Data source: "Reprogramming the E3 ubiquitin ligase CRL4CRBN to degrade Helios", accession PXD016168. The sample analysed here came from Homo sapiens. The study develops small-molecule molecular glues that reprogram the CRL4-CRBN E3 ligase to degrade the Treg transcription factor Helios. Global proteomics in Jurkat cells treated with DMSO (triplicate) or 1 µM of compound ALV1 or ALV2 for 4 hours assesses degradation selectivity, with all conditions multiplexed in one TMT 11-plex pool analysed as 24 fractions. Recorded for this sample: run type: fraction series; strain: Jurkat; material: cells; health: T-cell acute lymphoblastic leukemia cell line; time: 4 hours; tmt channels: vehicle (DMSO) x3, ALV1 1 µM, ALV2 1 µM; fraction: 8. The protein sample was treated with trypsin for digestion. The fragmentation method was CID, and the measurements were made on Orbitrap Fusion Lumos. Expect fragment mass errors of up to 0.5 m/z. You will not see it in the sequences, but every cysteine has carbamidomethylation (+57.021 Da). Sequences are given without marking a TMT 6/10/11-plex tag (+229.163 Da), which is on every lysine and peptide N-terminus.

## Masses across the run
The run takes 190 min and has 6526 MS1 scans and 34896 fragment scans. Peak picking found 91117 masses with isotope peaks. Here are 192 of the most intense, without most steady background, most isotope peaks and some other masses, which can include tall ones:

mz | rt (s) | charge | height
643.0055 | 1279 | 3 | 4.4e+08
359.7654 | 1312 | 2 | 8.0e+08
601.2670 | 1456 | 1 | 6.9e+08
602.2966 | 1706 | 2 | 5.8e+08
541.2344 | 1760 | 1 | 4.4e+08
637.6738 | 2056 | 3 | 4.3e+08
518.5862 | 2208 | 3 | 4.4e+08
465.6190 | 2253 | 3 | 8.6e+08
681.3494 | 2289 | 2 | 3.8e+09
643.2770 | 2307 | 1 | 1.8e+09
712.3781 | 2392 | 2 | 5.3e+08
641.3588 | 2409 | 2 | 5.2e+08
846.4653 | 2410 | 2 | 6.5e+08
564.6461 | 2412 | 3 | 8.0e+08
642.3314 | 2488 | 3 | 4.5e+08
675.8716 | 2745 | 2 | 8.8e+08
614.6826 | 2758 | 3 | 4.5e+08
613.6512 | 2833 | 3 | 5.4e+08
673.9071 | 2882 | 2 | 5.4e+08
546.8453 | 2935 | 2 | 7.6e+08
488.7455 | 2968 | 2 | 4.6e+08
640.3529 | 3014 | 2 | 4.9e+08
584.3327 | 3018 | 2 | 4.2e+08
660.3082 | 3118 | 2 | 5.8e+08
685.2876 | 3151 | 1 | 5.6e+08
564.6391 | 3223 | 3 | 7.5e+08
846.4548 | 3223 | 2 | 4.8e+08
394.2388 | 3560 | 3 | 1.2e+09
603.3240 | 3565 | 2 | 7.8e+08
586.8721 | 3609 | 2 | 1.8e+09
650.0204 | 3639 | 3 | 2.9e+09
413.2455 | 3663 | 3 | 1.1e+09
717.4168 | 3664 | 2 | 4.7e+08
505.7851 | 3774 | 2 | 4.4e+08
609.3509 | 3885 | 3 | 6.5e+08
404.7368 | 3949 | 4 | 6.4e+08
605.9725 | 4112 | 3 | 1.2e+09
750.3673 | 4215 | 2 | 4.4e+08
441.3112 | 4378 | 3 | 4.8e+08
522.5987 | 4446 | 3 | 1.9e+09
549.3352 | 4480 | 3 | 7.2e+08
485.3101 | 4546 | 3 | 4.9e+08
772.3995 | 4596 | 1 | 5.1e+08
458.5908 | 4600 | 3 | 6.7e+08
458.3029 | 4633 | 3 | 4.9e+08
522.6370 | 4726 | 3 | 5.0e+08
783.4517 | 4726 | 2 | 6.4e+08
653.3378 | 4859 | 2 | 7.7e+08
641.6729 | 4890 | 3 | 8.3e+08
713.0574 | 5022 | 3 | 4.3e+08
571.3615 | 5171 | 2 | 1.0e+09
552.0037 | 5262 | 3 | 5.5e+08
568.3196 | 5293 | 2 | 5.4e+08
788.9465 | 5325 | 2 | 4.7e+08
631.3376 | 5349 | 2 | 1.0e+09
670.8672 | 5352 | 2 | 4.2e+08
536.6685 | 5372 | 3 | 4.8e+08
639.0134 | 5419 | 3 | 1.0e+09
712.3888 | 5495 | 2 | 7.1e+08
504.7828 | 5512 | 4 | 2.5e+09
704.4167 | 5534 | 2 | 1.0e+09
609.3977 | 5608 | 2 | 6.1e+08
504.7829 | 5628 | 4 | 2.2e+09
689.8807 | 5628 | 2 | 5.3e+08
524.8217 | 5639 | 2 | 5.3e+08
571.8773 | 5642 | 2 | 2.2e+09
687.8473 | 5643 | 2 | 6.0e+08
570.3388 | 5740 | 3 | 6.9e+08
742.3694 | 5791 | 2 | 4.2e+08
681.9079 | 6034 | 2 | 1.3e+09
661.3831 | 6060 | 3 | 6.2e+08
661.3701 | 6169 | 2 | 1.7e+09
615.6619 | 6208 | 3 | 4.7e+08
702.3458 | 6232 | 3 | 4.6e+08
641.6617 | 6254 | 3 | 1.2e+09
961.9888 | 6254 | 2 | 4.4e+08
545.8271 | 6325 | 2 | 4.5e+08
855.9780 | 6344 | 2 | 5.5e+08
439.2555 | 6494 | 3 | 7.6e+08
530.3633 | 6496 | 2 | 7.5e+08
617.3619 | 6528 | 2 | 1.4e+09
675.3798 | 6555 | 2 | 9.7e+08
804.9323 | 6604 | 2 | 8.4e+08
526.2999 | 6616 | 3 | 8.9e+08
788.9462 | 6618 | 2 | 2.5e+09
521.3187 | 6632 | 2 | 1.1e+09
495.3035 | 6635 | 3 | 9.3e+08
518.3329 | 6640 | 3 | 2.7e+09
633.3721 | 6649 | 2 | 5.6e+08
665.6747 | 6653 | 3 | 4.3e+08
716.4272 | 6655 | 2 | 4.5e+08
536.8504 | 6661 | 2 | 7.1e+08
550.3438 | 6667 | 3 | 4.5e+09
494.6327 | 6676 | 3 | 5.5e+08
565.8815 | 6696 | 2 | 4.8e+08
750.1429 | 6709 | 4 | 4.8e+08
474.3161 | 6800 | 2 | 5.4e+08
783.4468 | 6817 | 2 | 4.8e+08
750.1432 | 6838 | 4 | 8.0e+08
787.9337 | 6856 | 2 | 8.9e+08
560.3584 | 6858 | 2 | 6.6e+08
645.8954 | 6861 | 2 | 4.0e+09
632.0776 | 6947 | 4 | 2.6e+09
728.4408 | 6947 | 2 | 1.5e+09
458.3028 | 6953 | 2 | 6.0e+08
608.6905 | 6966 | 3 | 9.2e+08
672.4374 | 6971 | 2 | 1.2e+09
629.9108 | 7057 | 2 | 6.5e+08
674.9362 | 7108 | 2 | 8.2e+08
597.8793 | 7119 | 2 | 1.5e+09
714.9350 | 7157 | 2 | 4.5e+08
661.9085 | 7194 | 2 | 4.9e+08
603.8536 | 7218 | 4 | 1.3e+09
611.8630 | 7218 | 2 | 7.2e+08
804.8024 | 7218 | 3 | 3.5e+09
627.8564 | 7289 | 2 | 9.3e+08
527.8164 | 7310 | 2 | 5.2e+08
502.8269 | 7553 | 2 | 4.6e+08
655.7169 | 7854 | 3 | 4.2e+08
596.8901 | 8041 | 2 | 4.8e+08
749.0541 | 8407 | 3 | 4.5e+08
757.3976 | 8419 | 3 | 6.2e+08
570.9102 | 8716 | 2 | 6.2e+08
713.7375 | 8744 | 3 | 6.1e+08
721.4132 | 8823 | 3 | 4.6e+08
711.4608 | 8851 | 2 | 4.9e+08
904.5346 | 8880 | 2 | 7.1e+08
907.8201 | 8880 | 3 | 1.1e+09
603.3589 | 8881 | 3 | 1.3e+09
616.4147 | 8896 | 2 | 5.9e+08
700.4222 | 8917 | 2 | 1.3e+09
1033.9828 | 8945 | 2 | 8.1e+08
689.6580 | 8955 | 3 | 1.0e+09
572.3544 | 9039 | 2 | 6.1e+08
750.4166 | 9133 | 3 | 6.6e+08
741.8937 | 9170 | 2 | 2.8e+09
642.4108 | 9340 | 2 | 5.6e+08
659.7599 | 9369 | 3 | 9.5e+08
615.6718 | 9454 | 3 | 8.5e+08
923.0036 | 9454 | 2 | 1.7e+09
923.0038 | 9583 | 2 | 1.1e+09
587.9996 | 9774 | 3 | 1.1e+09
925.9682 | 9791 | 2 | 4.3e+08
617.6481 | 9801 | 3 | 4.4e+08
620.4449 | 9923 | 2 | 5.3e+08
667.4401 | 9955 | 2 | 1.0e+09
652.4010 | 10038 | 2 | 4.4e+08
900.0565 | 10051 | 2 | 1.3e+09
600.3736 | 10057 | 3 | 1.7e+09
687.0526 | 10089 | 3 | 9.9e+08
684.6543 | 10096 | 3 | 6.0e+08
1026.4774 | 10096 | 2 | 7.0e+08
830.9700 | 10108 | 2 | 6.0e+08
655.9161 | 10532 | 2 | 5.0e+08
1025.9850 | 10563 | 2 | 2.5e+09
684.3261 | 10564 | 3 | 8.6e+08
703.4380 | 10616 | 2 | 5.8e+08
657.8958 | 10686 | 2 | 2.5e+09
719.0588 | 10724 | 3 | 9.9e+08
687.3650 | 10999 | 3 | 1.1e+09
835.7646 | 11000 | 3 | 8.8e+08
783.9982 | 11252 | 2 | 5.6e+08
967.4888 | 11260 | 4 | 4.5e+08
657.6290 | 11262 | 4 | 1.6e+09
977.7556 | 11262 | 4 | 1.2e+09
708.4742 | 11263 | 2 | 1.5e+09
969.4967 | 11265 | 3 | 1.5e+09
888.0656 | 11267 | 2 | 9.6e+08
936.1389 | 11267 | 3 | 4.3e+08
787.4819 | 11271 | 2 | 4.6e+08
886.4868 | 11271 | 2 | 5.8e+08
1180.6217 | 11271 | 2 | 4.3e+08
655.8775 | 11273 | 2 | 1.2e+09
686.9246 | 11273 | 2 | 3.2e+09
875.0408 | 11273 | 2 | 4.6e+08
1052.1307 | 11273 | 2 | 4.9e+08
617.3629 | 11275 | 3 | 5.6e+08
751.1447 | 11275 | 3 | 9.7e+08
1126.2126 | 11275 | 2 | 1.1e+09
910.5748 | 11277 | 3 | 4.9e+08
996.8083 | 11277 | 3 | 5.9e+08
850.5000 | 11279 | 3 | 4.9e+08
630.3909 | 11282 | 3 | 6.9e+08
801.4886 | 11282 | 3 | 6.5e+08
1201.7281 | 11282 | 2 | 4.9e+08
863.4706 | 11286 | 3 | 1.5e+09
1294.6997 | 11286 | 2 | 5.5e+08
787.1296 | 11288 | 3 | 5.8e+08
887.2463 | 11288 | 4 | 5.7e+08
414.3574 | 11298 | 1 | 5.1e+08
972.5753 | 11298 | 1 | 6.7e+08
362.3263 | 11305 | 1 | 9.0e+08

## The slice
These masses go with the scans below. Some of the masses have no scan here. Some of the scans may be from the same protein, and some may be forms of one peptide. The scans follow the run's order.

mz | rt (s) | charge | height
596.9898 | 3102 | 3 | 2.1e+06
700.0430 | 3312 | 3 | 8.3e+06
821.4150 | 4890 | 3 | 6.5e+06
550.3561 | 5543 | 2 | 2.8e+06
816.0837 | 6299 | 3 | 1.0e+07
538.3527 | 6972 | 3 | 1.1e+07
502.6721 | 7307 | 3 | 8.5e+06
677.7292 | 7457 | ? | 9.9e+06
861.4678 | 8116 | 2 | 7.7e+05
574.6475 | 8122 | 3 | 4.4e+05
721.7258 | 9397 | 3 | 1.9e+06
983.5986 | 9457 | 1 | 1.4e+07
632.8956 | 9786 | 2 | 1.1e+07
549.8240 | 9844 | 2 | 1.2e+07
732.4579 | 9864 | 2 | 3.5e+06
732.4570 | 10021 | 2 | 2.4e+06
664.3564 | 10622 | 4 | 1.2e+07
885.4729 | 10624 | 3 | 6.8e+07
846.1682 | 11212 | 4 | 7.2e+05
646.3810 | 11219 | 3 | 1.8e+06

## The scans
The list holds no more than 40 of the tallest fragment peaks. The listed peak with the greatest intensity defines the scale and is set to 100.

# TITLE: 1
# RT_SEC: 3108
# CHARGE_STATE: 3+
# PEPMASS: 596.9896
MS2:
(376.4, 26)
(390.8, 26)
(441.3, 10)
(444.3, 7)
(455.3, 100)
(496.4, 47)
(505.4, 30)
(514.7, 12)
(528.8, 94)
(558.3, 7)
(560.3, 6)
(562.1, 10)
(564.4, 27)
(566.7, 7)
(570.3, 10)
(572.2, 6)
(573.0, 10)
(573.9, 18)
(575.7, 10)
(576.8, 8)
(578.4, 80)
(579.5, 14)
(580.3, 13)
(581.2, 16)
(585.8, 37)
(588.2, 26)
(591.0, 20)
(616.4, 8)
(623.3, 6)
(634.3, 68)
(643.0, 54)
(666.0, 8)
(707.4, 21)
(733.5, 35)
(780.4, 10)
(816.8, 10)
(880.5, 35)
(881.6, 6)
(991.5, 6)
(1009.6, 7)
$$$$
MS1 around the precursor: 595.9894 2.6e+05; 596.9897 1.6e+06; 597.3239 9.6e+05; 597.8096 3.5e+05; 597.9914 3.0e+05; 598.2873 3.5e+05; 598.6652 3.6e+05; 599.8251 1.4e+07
Marked peaks: 376.4 y1, 505.4 y2, 634.3 y3, 733.5 y4, 880.5 y5, 1009.6 y6, 573.9 y7 2+, 780.4 b5, 390.8 b5 2+, 455.3 b6 2+, 528.8 b7 2+, 578.4 b8 2+, 643.0 b9 2+, 707.4 b10 2+, 616.4 y3-H2O, 991.5 y6-H2O, 496.4 b3-H2O or y6-H2O 2+, 591.0 precursor-H2O 3+, 881.6 y5 M+1
Interpretation: NLGEHEFVEEK
Probability correct: 99%
Source protein: SUMO-activating enzyme subunit 1 (SAE1, Q9UBE0)

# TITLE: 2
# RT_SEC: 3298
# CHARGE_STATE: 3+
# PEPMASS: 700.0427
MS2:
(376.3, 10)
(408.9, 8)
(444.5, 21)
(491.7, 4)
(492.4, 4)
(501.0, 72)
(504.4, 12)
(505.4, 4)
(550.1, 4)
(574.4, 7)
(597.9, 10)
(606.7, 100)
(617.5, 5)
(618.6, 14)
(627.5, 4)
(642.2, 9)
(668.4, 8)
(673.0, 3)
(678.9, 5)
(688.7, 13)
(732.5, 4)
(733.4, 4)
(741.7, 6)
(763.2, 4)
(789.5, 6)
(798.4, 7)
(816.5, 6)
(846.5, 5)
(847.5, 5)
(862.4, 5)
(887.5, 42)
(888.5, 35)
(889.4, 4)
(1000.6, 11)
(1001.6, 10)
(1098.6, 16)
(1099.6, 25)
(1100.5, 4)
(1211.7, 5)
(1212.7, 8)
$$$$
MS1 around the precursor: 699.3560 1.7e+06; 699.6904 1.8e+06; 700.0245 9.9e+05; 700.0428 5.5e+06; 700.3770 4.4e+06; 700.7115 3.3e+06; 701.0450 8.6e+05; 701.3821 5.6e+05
Marked peaks: 376.3 y1, 504.4 y2, 617.5 y3, 732.5 y4, 789.5 y5, 846.5 y6, 1000.6 y8, 501.0 y8 2+, 1211.7 y10, 606.7 y10 2+, 642.2 y11 2+, 763.2 y13 2+, 574.4 b3, 816.5 b5, 887.5 b6, 444.5 b6 2+, 1098.6 b8, 550.1 b8 2+, 505.4 y2 M+1
Interpretation: CAIQNAPNPGGGDLQK
Probability correct: 99%
Source protein: Iron-responsive element-binding protein 2 (IREB2, P48200)

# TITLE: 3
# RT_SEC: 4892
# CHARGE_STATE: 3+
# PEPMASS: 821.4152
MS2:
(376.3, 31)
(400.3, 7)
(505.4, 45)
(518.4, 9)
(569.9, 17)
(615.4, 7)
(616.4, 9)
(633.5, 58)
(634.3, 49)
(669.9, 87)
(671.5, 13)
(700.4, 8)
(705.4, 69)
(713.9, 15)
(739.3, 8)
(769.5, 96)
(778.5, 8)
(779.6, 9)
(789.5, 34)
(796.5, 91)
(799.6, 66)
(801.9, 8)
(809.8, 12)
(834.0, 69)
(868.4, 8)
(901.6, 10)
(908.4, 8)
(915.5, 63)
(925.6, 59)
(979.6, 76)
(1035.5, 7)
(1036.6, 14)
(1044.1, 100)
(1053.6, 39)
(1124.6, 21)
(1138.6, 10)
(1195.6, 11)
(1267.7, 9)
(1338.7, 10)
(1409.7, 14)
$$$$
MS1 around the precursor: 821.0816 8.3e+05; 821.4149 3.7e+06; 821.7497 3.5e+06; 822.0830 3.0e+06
Marked peaks: 376.3 y1, 505.4 y2, 633.5 y3, 796.5 y4, 925.6 y5, 1053.6 y6, 1124.6 y7, 1195.6 y8, 700.4 b4, 799.6 b5, 400.3 b5 2+, 1138.6 b8, 569.9 b8 2+, 1267.7 b9, 1338.7 b10, 669.9 b10 2+, 1409.7 b11, 705.4 b11 2+, 769.5 b12 2+, 834.0 b13 2+, 915.5 b14 2+, 979.6 b15 2+, 1044.1 b16 2+, 615.4 y3-H2O, 616.4 y3-NH3, 778.5 y4-H2O, 908.4 y5-NH3, 1036.6 y6-NH3, 868.4 a6
Interpretation: DHAM[+15.9949]VPLEEAAQEYQEK
Probability correct: 99%
Source protein: E3 ubiquitin-protein ligase TRIM21 (TRIM21, P19474)

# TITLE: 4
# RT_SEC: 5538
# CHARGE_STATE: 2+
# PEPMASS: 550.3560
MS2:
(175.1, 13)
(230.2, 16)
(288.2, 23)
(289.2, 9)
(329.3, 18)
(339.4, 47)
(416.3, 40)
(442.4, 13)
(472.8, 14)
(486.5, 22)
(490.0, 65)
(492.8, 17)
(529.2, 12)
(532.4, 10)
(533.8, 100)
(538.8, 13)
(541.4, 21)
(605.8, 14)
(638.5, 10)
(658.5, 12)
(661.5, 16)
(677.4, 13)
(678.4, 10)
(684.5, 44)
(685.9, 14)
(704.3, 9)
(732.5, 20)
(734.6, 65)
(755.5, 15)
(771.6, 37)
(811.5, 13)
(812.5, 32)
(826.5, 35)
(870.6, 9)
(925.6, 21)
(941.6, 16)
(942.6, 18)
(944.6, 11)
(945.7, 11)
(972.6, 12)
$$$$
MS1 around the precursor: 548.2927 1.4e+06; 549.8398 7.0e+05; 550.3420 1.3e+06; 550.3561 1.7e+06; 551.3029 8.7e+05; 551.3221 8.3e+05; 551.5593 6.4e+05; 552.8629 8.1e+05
Marked peaks: 175.1 y1, 416.3 y4, 658.5 y6, 771.6 y7, 329.3 b1, 442.4 b2, 684.5 b4, 755.5 b5, 826.5 b6, 925.6 b7, 541.4 precursor-H2O 2+
Interpretation: VLLEAAVR
Probability correct: 85%
Source protein: Iron-responsive element-binding protein 2 (IREB2, P48200)

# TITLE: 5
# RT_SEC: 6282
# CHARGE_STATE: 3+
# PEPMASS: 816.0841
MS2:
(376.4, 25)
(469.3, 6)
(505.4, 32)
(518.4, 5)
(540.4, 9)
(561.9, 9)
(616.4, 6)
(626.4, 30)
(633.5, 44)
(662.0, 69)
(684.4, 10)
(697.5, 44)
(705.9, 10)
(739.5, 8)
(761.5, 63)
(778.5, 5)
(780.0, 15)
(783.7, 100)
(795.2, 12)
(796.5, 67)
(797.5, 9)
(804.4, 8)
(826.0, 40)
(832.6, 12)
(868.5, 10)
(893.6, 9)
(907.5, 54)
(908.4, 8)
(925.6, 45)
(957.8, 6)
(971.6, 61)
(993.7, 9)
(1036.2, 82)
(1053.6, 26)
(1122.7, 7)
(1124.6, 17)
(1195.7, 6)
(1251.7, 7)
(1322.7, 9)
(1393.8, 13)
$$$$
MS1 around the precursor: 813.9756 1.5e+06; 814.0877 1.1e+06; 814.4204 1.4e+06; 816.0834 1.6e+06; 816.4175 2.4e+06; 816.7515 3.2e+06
Against scan 3, this peptide measures about 15.99 Da lighter. The peaks in common include that scan's y1, y2, y3, y4, y5, y6, y7 and y8. Shifted by that mass, divided by the ion's charge: scan 3's b4 to 684.4, b8 to 1122.7, b8 2+ to 561.9, b9 to 1251.7, b10 to 1322.7.
Marked peaks: 376.4 y1, 505.4 y2, 633.5 y3, 796.5 y4, 925.6 y5, 1053.6 y6, 1124.6 y7, 1195.7 y8, 832.6 y12 2+, 684.4 b4, 993.7 b7, 1122.7 b8, 561.9 b8 2+, 1251.7 b9, 626.4 b9 2+, 1322.7 b10, 662.0 b10 2+, 1393.8 b11, 697.5 b11 2+, 761.5 b12 2+, 826.0 b13 2+, 907.5 b14 2+, 971.6 b15 2+, 1036.2 b16 2+, 616.4 y3-NH3, 778.5 y4-H2O, 783.7 b5 or y11 2+, 797.5 y4 M+1
Interpretation: DHAMVPLEEAAQEYQEK
Probability correct: 99%
Source protein: E3 ubiquitin-protein ligase TRIM21 (TRIM21, P19474)

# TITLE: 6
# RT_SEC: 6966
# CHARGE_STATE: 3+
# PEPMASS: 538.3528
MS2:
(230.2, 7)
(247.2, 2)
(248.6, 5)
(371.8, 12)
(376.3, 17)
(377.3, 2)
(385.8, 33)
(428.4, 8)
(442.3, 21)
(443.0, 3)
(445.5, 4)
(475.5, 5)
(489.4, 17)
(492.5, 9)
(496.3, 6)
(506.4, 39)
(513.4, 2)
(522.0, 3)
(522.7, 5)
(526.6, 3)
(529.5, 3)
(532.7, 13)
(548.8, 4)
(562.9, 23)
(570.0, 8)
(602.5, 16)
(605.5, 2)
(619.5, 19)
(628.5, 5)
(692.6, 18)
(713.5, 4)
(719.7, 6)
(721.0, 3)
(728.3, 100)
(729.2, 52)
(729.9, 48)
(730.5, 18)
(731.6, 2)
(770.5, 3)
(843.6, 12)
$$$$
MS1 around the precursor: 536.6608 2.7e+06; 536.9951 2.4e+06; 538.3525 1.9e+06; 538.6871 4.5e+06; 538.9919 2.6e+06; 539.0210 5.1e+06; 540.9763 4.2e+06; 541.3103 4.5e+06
Marked peaks: 376.3 y1, 489.4 y2, 602.5 y3, 428.4 b6 2+, 619.5 b9 2+, 506.4 y6 2+ or b7 2+, 562.9 b8 2+ or y7 2+, 532.7 precursor-H2O 3+, 377.3 y1 M+1
Interpretation: MAGLPRRIIK
Probability correct: 98%
Source protein: Ubiquitin-conjugating enzyme E2 N (UBE2N, P61088)

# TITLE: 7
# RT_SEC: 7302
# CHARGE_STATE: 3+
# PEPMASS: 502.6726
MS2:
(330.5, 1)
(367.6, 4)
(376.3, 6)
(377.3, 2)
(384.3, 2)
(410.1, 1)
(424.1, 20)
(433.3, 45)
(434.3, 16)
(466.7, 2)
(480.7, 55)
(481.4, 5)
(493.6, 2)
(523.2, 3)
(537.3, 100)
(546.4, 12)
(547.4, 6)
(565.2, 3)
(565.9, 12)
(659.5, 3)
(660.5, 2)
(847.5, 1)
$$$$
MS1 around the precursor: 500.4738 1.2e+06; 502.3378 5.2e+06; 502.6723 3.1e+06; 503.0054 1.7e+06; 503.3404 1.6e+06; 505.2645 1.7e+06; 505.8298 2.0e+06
Marked peaks: 376.3 y1, 433.3 y2, 546.4 y3, 659.5 y4, 847.5 b3, 424.1 b3 2+, 480.7 b4 2+, 537.3 b5 2+, 565.9 b6 2+ or y6 2+, 434.3 y2 M+1
Interpretation: M[+15.9949]KLLLGK
Probability correct: 99%
Source protein: Ubiquitin-conjugating enzyme E2 S (UBE2S, Q16763)

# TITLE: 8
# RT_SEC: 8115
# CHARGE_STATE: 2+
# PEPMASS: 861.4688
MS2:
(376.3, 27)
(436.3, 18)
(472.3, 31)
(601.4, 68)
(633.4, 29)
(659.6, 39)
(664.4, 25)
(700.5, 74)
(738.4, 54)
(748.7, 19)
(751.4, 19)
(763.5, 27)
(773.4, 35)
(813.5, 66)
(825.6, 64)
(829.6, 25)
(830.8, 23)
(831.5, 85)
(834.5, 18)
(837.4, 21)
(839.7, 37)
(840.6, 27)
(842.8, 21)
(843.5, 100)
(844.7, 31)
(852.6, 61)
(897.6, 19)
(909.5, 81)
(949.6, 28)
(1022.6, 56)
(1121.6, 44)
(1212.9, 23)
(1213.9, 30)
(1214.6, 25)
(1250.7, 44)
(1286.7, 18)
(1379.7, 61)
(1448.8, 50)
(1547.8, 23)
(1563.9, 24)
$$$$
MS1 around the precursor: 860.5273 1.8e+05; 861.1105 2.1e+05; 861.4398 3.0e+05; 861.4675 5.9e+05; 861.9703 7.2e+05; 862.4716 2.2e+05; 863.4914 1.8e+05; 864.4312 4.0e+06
Marked peaks: 751.4 y7, 376.3 y7 2+, 909.5 y9, 1022.6 y10, 1121.6 y11, 1250.7 y12, 1379.7 y13, 472.3 b2, 601.4 b3, 700.5 b4, 813.5 b5, 1448.8 b12, 1547.8 b13, 834.5 y8-H2O
Interpretation: IEEVIGTGSFGEVR
Probability correct: 99%
Source protein: Ephrin type-B receptor 6 (EPHB6, O15197)

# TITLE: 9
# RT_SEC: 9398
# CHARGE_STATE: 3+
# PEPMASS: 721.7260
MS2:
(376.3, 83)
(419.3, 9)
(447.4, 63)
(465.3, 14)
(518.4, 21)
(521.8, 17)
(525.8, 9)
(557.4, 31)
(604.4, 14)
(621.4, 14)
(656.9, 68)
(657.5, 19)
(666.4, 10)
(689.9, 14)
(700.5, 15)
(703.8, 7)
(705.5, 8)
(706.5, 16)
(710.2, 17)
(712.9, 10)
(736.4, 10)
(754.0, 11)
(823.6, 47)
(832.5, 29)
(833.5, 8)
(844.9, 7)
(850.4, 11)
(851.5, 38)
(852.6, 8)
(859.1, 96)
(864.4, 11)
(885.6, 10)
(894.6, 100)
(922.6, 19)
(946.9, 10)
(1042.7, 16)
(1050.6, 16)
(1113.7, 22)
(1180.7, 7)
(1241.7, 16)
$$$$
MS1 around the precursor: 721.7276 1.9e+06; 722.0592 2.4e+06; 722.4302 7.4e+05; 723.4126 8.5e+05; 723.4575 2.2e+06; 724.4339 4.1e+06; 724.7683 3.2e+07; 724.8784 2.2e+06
Marked peaks: 376.3 y1, 447.4 y2, 518.4 y3, 736.4 y4, 851.5 y5, 922.6 y6, 1050.6 y7, 525.8 y7 2+, 666.4 y10 2+, 604.4 b3, 832.5 b5, 465.3 b6 2+, 1042.7 b7, 521.8 b7 2+, 1113.7 b8, 557.4 b8 2+, 1241.7 b9, 621.4 b9 2+, 656.9 b10 2+, 823.6 b12 2+, 859.1 b13 2+, 894.6 b14 2+, 700.5 b4-H2O, 705.5 b11-H2O 2+, 885.6 b14-H2O 2+, 852.6 y5 M+1
Interpretation: NFINNPLAQADW[+31.9898]AAK
Probability correct: 90%
Source protein: Myosin-9 (MYH9, P35579)

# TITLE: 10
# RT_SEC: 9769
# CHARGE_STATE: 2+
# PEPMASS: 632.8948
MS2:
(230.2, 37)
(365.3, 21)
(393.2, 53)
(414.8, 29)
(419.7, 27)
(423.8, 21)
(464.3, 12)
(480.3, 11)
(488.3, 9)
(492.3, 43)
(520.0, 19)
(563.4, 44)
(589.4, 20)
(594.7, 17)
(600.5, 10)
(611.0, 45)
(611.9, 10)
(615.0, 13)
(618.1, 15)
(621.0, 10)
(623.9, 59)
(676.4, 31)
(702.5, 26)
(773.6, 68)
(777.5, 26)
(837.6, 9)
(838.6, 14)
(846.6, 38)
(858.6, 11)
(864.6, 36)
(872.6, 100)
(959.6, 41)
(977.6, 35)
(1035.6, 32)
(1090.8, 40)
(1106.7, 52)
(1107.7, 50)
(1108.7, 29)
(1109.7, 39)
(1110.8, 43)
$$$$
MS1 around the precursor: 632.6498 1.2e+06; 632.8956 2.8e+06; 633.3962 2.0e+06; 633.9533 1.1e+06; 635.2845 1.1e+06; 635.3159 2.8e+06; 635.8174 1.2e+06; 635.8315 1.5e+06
Marked peaks: 488.3 y4, 589.4 y5, 702.5 y6, 773.6 y7, 872.6 y8, 393.2 b1, 492.3 b2, 563.4 b3, 676.4 b4, 777.5 b5, 864.6 b6, 977.6 b7, 1090.8 b8, 846.6 b6-H2O, 959.6 b7-H2O, 365.3 a1, 464.3 a2, 623.9 precursor-H2O 2+
Interpretation: YVALTSLLR
Probability correct: 99%
Source protein: AP-1 complex subunit gamma-like 2 (AP1G2, O75843)

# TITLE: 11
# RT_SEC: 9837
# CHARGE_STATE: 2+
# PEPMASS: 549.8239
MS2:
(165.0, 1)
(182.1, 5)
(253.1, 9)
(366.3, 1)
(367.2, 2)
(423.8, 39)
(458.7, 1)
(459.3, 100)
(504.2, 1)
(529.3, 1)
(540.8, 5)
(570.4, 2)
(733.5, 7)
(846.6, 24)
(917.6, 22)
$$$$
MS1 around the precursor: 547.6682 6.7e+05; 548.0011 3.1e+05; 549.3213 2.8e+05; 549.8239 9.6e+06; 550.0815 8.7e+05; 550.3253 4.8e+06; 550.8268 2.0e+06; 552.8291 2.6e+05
Marked peaks: 182.1 y1, 253.1 y2, 366.3 y3, 529.3 y4, 570.4 b3, 733.5 b4, 846.6 b5, 917.6 b6, 540.8 precursor-H2O 2+
Interpretation: VIQYLAY
Probability correct: 99%
Source protein: Myosin-9 (MYH9, P35579)

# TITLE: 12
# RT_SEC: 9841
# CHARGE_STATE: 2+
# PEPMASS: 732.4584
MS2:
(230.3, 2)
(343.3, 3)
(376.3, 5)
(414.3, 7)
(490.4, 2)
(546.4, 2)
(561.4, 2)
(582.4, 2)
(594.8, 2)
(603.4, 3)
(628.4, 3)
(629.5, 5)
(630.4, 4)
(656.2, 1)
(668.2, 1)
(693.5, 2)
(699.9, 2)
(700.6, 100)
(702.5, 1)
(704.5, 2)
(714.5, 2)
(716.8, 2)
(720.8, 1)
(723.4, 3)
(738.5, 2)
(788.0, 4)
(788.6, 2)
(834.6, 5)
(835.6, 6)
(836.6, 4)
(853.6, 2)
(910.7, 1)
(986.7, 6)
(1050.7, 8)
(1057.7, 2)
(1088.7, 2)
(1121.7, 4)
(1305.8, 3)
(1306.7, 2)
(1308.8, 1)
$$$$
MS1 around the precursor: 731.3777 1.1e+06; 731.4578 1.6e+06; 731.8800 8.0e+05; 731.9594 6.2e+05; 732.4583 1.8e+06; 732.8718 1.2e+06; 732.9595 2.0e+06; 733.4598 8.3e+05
Marked peaks: 376.3 y1, 546.4 y3, 1050.7 y7, 1121.7 y8, 343.3 b1, 414.3 b2, 1088.7 b8, 723.4 precursor-H2O 2+
Interpretation: LAPIM[+15.9949]FGIK
Probability correct: 90%
Source protein: Bifunctional UDP-N-acetylglucosamine 2-epimerase/N-acetylmannosamine kinase (GNE, Q9Y223)

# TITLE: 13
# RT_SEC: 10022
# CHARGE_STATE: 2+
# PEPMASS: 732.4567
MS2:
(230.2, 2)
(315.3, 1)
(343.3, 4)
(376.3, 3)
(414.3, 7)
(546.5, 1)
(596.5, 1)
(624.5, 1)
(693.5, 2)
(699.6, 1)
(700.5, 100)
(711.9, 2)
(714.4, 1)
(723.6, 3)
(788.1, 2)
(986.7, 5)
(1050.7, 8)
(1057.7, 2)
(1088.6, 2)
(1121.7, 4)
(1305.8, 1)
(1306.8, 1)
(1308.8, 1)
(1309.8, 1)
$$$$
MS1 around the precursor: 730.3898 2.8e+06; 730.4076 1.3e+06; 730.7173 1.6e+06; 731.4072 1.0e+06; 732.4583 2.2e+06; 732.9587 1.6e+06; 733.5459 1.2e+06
The same precursor as scan 12, but 3 min later. Recurring here: that scan's b1, b2, b8, y1, y3, y7 and y8.
Marked peaks: 376.3 y1, 546.5 y3, 1050.7 y7, 1121.7 y8, 343.3 b1, 414.3 b2, 624.5 b4, 1088.6 b8, 315.3 a1, 723.6 precursor-H2O 2+
Interpretation: LAPIM[+15.9949]FGIK
Probability correct: 99%
Source protein: Bifunctional UDP-N-acetylglucosamine 2-epimerase/N-acetylmannosamine kinase (GNE, Q9Y223)

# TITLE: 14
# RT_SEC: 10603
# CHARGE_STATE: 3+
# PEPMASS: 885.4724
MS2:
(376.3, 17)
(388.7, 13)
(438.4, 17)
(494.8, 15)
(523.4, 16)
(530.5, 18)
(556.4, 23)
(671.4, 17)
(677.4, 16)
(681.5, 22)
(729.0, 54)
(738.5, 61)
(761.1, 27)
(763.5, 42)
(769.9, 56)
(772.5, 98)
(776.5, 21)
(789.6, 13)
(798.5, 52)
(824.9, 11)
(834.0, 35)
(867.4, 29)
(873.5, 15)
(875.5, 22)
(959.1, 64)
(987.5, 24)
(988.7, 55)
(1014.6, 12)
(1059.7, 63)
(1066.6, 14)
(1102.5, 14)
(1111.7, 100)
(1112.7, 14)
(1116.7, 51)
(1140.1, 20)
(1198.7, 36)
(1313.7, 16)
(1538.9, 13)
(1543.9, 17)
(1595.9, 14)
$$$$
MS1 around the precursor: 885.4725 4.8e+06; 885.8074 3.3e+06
Marked peaks: 376.3 y1, 523.4 y2, 681.5 y4, 738.5 y5, 867.4 y6, 1014.6 y7, 1111.7 y8, 556.4 y8 2+, 1198.7 y9, 1313.7 y10, 1538.9 y12, 769.9 y12 2+, 1595.9 y13, 798.5 y13 2+, 834.0 y14 2+, 677.4 b3, 776.5 b4, 388.7 b4 2+, 875.5 b5, 438.4 b5 2+, 988.7 b6, 494.8 b6 2+, 1059.7 b7, 530.5 b7 2+, 1116.7 b8, 671.4 b10 2+, 729.0 b11 2+, 1543.9 b12, 772.5 b12 2+, 959.1 b15 2+, 987.5 b16 2+, 1066.6 b18 2+, 1140.1 b19 2+, 761.1 y12-H2O 2+, 789.6 y13-H2O 2+, 763.5 b12-H2O 2+, 1112.7 y8 M+1
Interpretation: YFHVVIAGPQDSPFEGGTFK
Probability correct: 99%
Source protein: Ubiquitin-conjugating enzyme E2 N (UBE2N, P61088)

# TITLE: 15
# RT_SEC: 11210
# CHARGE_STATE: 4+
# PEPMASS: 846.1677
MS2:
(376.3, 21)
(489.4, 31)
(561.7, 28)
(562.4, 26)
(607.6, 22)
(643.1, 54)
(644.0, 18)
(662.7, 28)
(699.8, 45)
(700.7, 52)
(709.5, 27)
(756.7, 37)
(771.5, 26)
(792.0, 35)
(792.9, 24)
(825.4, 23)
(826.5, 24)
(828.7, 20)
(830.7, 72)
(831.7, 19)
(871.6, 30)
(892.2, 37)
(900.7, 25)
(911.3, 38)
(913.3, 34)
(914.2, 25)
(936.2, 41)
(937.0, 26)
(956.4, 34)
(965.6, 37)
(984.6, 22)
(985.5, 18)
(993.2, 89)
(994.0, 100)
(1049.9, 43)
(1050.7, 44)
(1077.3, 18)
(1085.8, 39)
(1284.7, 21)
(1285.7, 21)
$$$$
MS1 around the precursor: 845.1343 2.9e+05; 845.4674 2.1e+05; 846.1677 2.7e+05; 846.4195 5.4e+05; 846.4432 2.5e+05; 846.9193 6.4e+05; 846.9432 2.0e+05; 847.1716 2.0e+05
Marked peaks: 376.3 y1, 489.4 y2, 709.5 y4, 562.4 y8 2+, 756.7 y11 2+, 792.0 y12 2+, 913.3 y14 2+, 993.2 y15 2+, 1049.9 y16 2+, 826.5 y19 3+, 561.7 b3, 607.6 b8 2+, 1284.7 b9, 900.7 b13 2+, 936.2 b14 2+, 662.7 b4 or y15 3+, 1285.7 b9 M+1
Interpretation: LFATDECFAICNQALQM[+15.9949]HGGYGYLK
Probability correct: 99%
Source protein: Isobutyryl-CoA dehydrogenase, mitochondrial (ACAD8, Q9UKU7)

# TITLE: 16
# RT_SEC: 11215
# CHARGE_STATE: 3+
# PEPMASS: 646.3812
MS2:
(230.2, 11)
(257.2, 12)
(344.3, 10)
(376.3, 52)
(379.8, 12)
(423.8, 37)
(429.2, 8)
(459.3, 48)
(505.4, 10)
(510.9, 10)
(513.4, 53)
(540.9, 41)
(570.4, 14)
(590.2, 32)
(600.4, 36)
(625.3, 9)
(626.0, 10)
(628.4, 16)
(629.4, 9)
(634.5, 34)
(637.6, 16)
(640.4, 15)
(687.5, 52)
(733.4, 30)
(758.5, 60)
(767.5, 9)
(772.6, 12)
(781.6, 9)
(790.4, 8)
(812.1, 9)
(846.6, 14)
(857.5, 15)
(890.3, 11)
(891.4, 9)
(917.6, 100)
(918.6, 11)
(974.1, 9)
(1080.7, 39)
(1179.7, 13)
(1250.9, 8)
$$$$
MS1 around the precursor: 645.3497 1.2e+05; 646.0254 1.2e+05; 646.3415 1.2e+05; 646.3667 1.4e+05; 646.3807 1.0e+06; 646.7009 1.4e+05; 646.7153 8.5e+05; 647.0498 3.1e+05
Relative to scan 11, this peptide measures about 838.49 Da heavier. Shared peaks include that scan's b3, b4, b5 and b6.
Marked peaks: 376.3 y1, 513.4 y2, 257.2 y2 2+, 600.4 y3, 687.5 y4, 344.3 y4 2+, 758.5 y5, 379.8 y5 2+, 857.5 y6, 429.2 y6 2+, 510.9 y7 2+, 570.4 b3, 733.4 b4, 846.6 b5, 423.8 b5 2+, 917.6 b6, 459.3 b6 2+, 1080.7 b7, 540.9 b7 2+, 1179.7 b8, 590.2 b8 2+, 1250.9 b9, 626.0 b9 2+, 781.6 b12 2+, 772.6 b12-H2O 2+, 640.4 precursor-H2O 3+, 918.6 b6 M+1
Interpretation: VIQYLAYVASSHK
Probability correct: 99%
Source protein: Myosin-9 (MYH9, P35579)

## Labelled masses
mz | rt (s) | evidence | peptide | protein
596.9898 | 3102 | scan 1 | NLGEHEFVEEK | SAE1
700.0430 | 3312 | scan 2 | CAIQNAPNPGGGDLQK | IREB2
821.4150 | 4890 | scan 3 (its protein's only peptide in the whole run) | DHAM[+15.9949]VPLEEAAQEYQEK | TRIM21 (rests on one peptide)
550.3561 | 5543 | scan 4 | VLLEAAVR | IREB2
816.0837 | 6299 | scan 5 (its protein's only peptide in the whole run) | DHAMVPLEEAAQEYQEK | TRIM21 (rests on one peptide)
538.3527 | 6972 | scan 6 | MAGLPRRIIK | UBE2N
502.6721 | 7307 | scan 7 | M[+15.9949]KLLLGK | UBE2S
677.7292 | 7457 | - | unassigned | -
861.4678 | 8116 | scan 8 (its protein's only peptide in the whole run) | IEEVIGTGSFGEVR | EPHB6 (rests on one peptide)
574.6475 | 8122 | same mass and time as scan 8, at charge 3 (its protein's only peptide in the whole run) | IEEVIGTGSFGEVR | EPHB6 (rests on one peptide)
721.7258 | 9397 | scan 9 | NFINNPLAQADW[+31.9898]AAK | MYH9
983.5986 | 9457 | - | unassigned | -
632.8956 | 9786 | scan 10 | YVALTSLLR | AP1G2
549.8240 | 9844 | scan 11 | VIQYLAY | MYH9
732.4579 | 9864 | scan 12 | LAPIM[+15.9949]FGIK | GNE
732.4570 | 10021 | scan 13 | LAPIM[+15.9949]FGIK | GNE
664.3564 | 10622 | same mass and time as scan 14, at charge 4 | YFHVVIAGPQDSPFEGGTFK | UBE2N
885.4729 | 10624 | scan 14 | YFHVVIAGPQDSPFEGGTFK | UBE2N
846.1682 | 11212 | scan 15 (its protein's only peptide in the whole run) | LFATDECFAICNQALQM[+15.9949]HGGYGYLK | ACAD8 (rests on one peptide)
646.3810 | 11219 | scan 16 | VIQYLAYVASSHK | MYH9

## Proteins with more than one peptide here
- Scans 2 and 4: 2 peptides of Iron-responsive element-binding protein 2 (IREB2, P48200). These scans cover residues 44-51 and 137-152 of its 963 residues.
- Scans 6 and 14: 2 peptides of Ubiquitin-conjugating enzyme E2 N (UBE2N, P61088). These scans cover residues 1-10 and 34-53 of its 152 residues.
- Scans 9, 11 and 16: 3 peptides of Myosin-9 (MYH9, P35579). These scans cover residues 15-29 and 187-199 of its 1960 residues.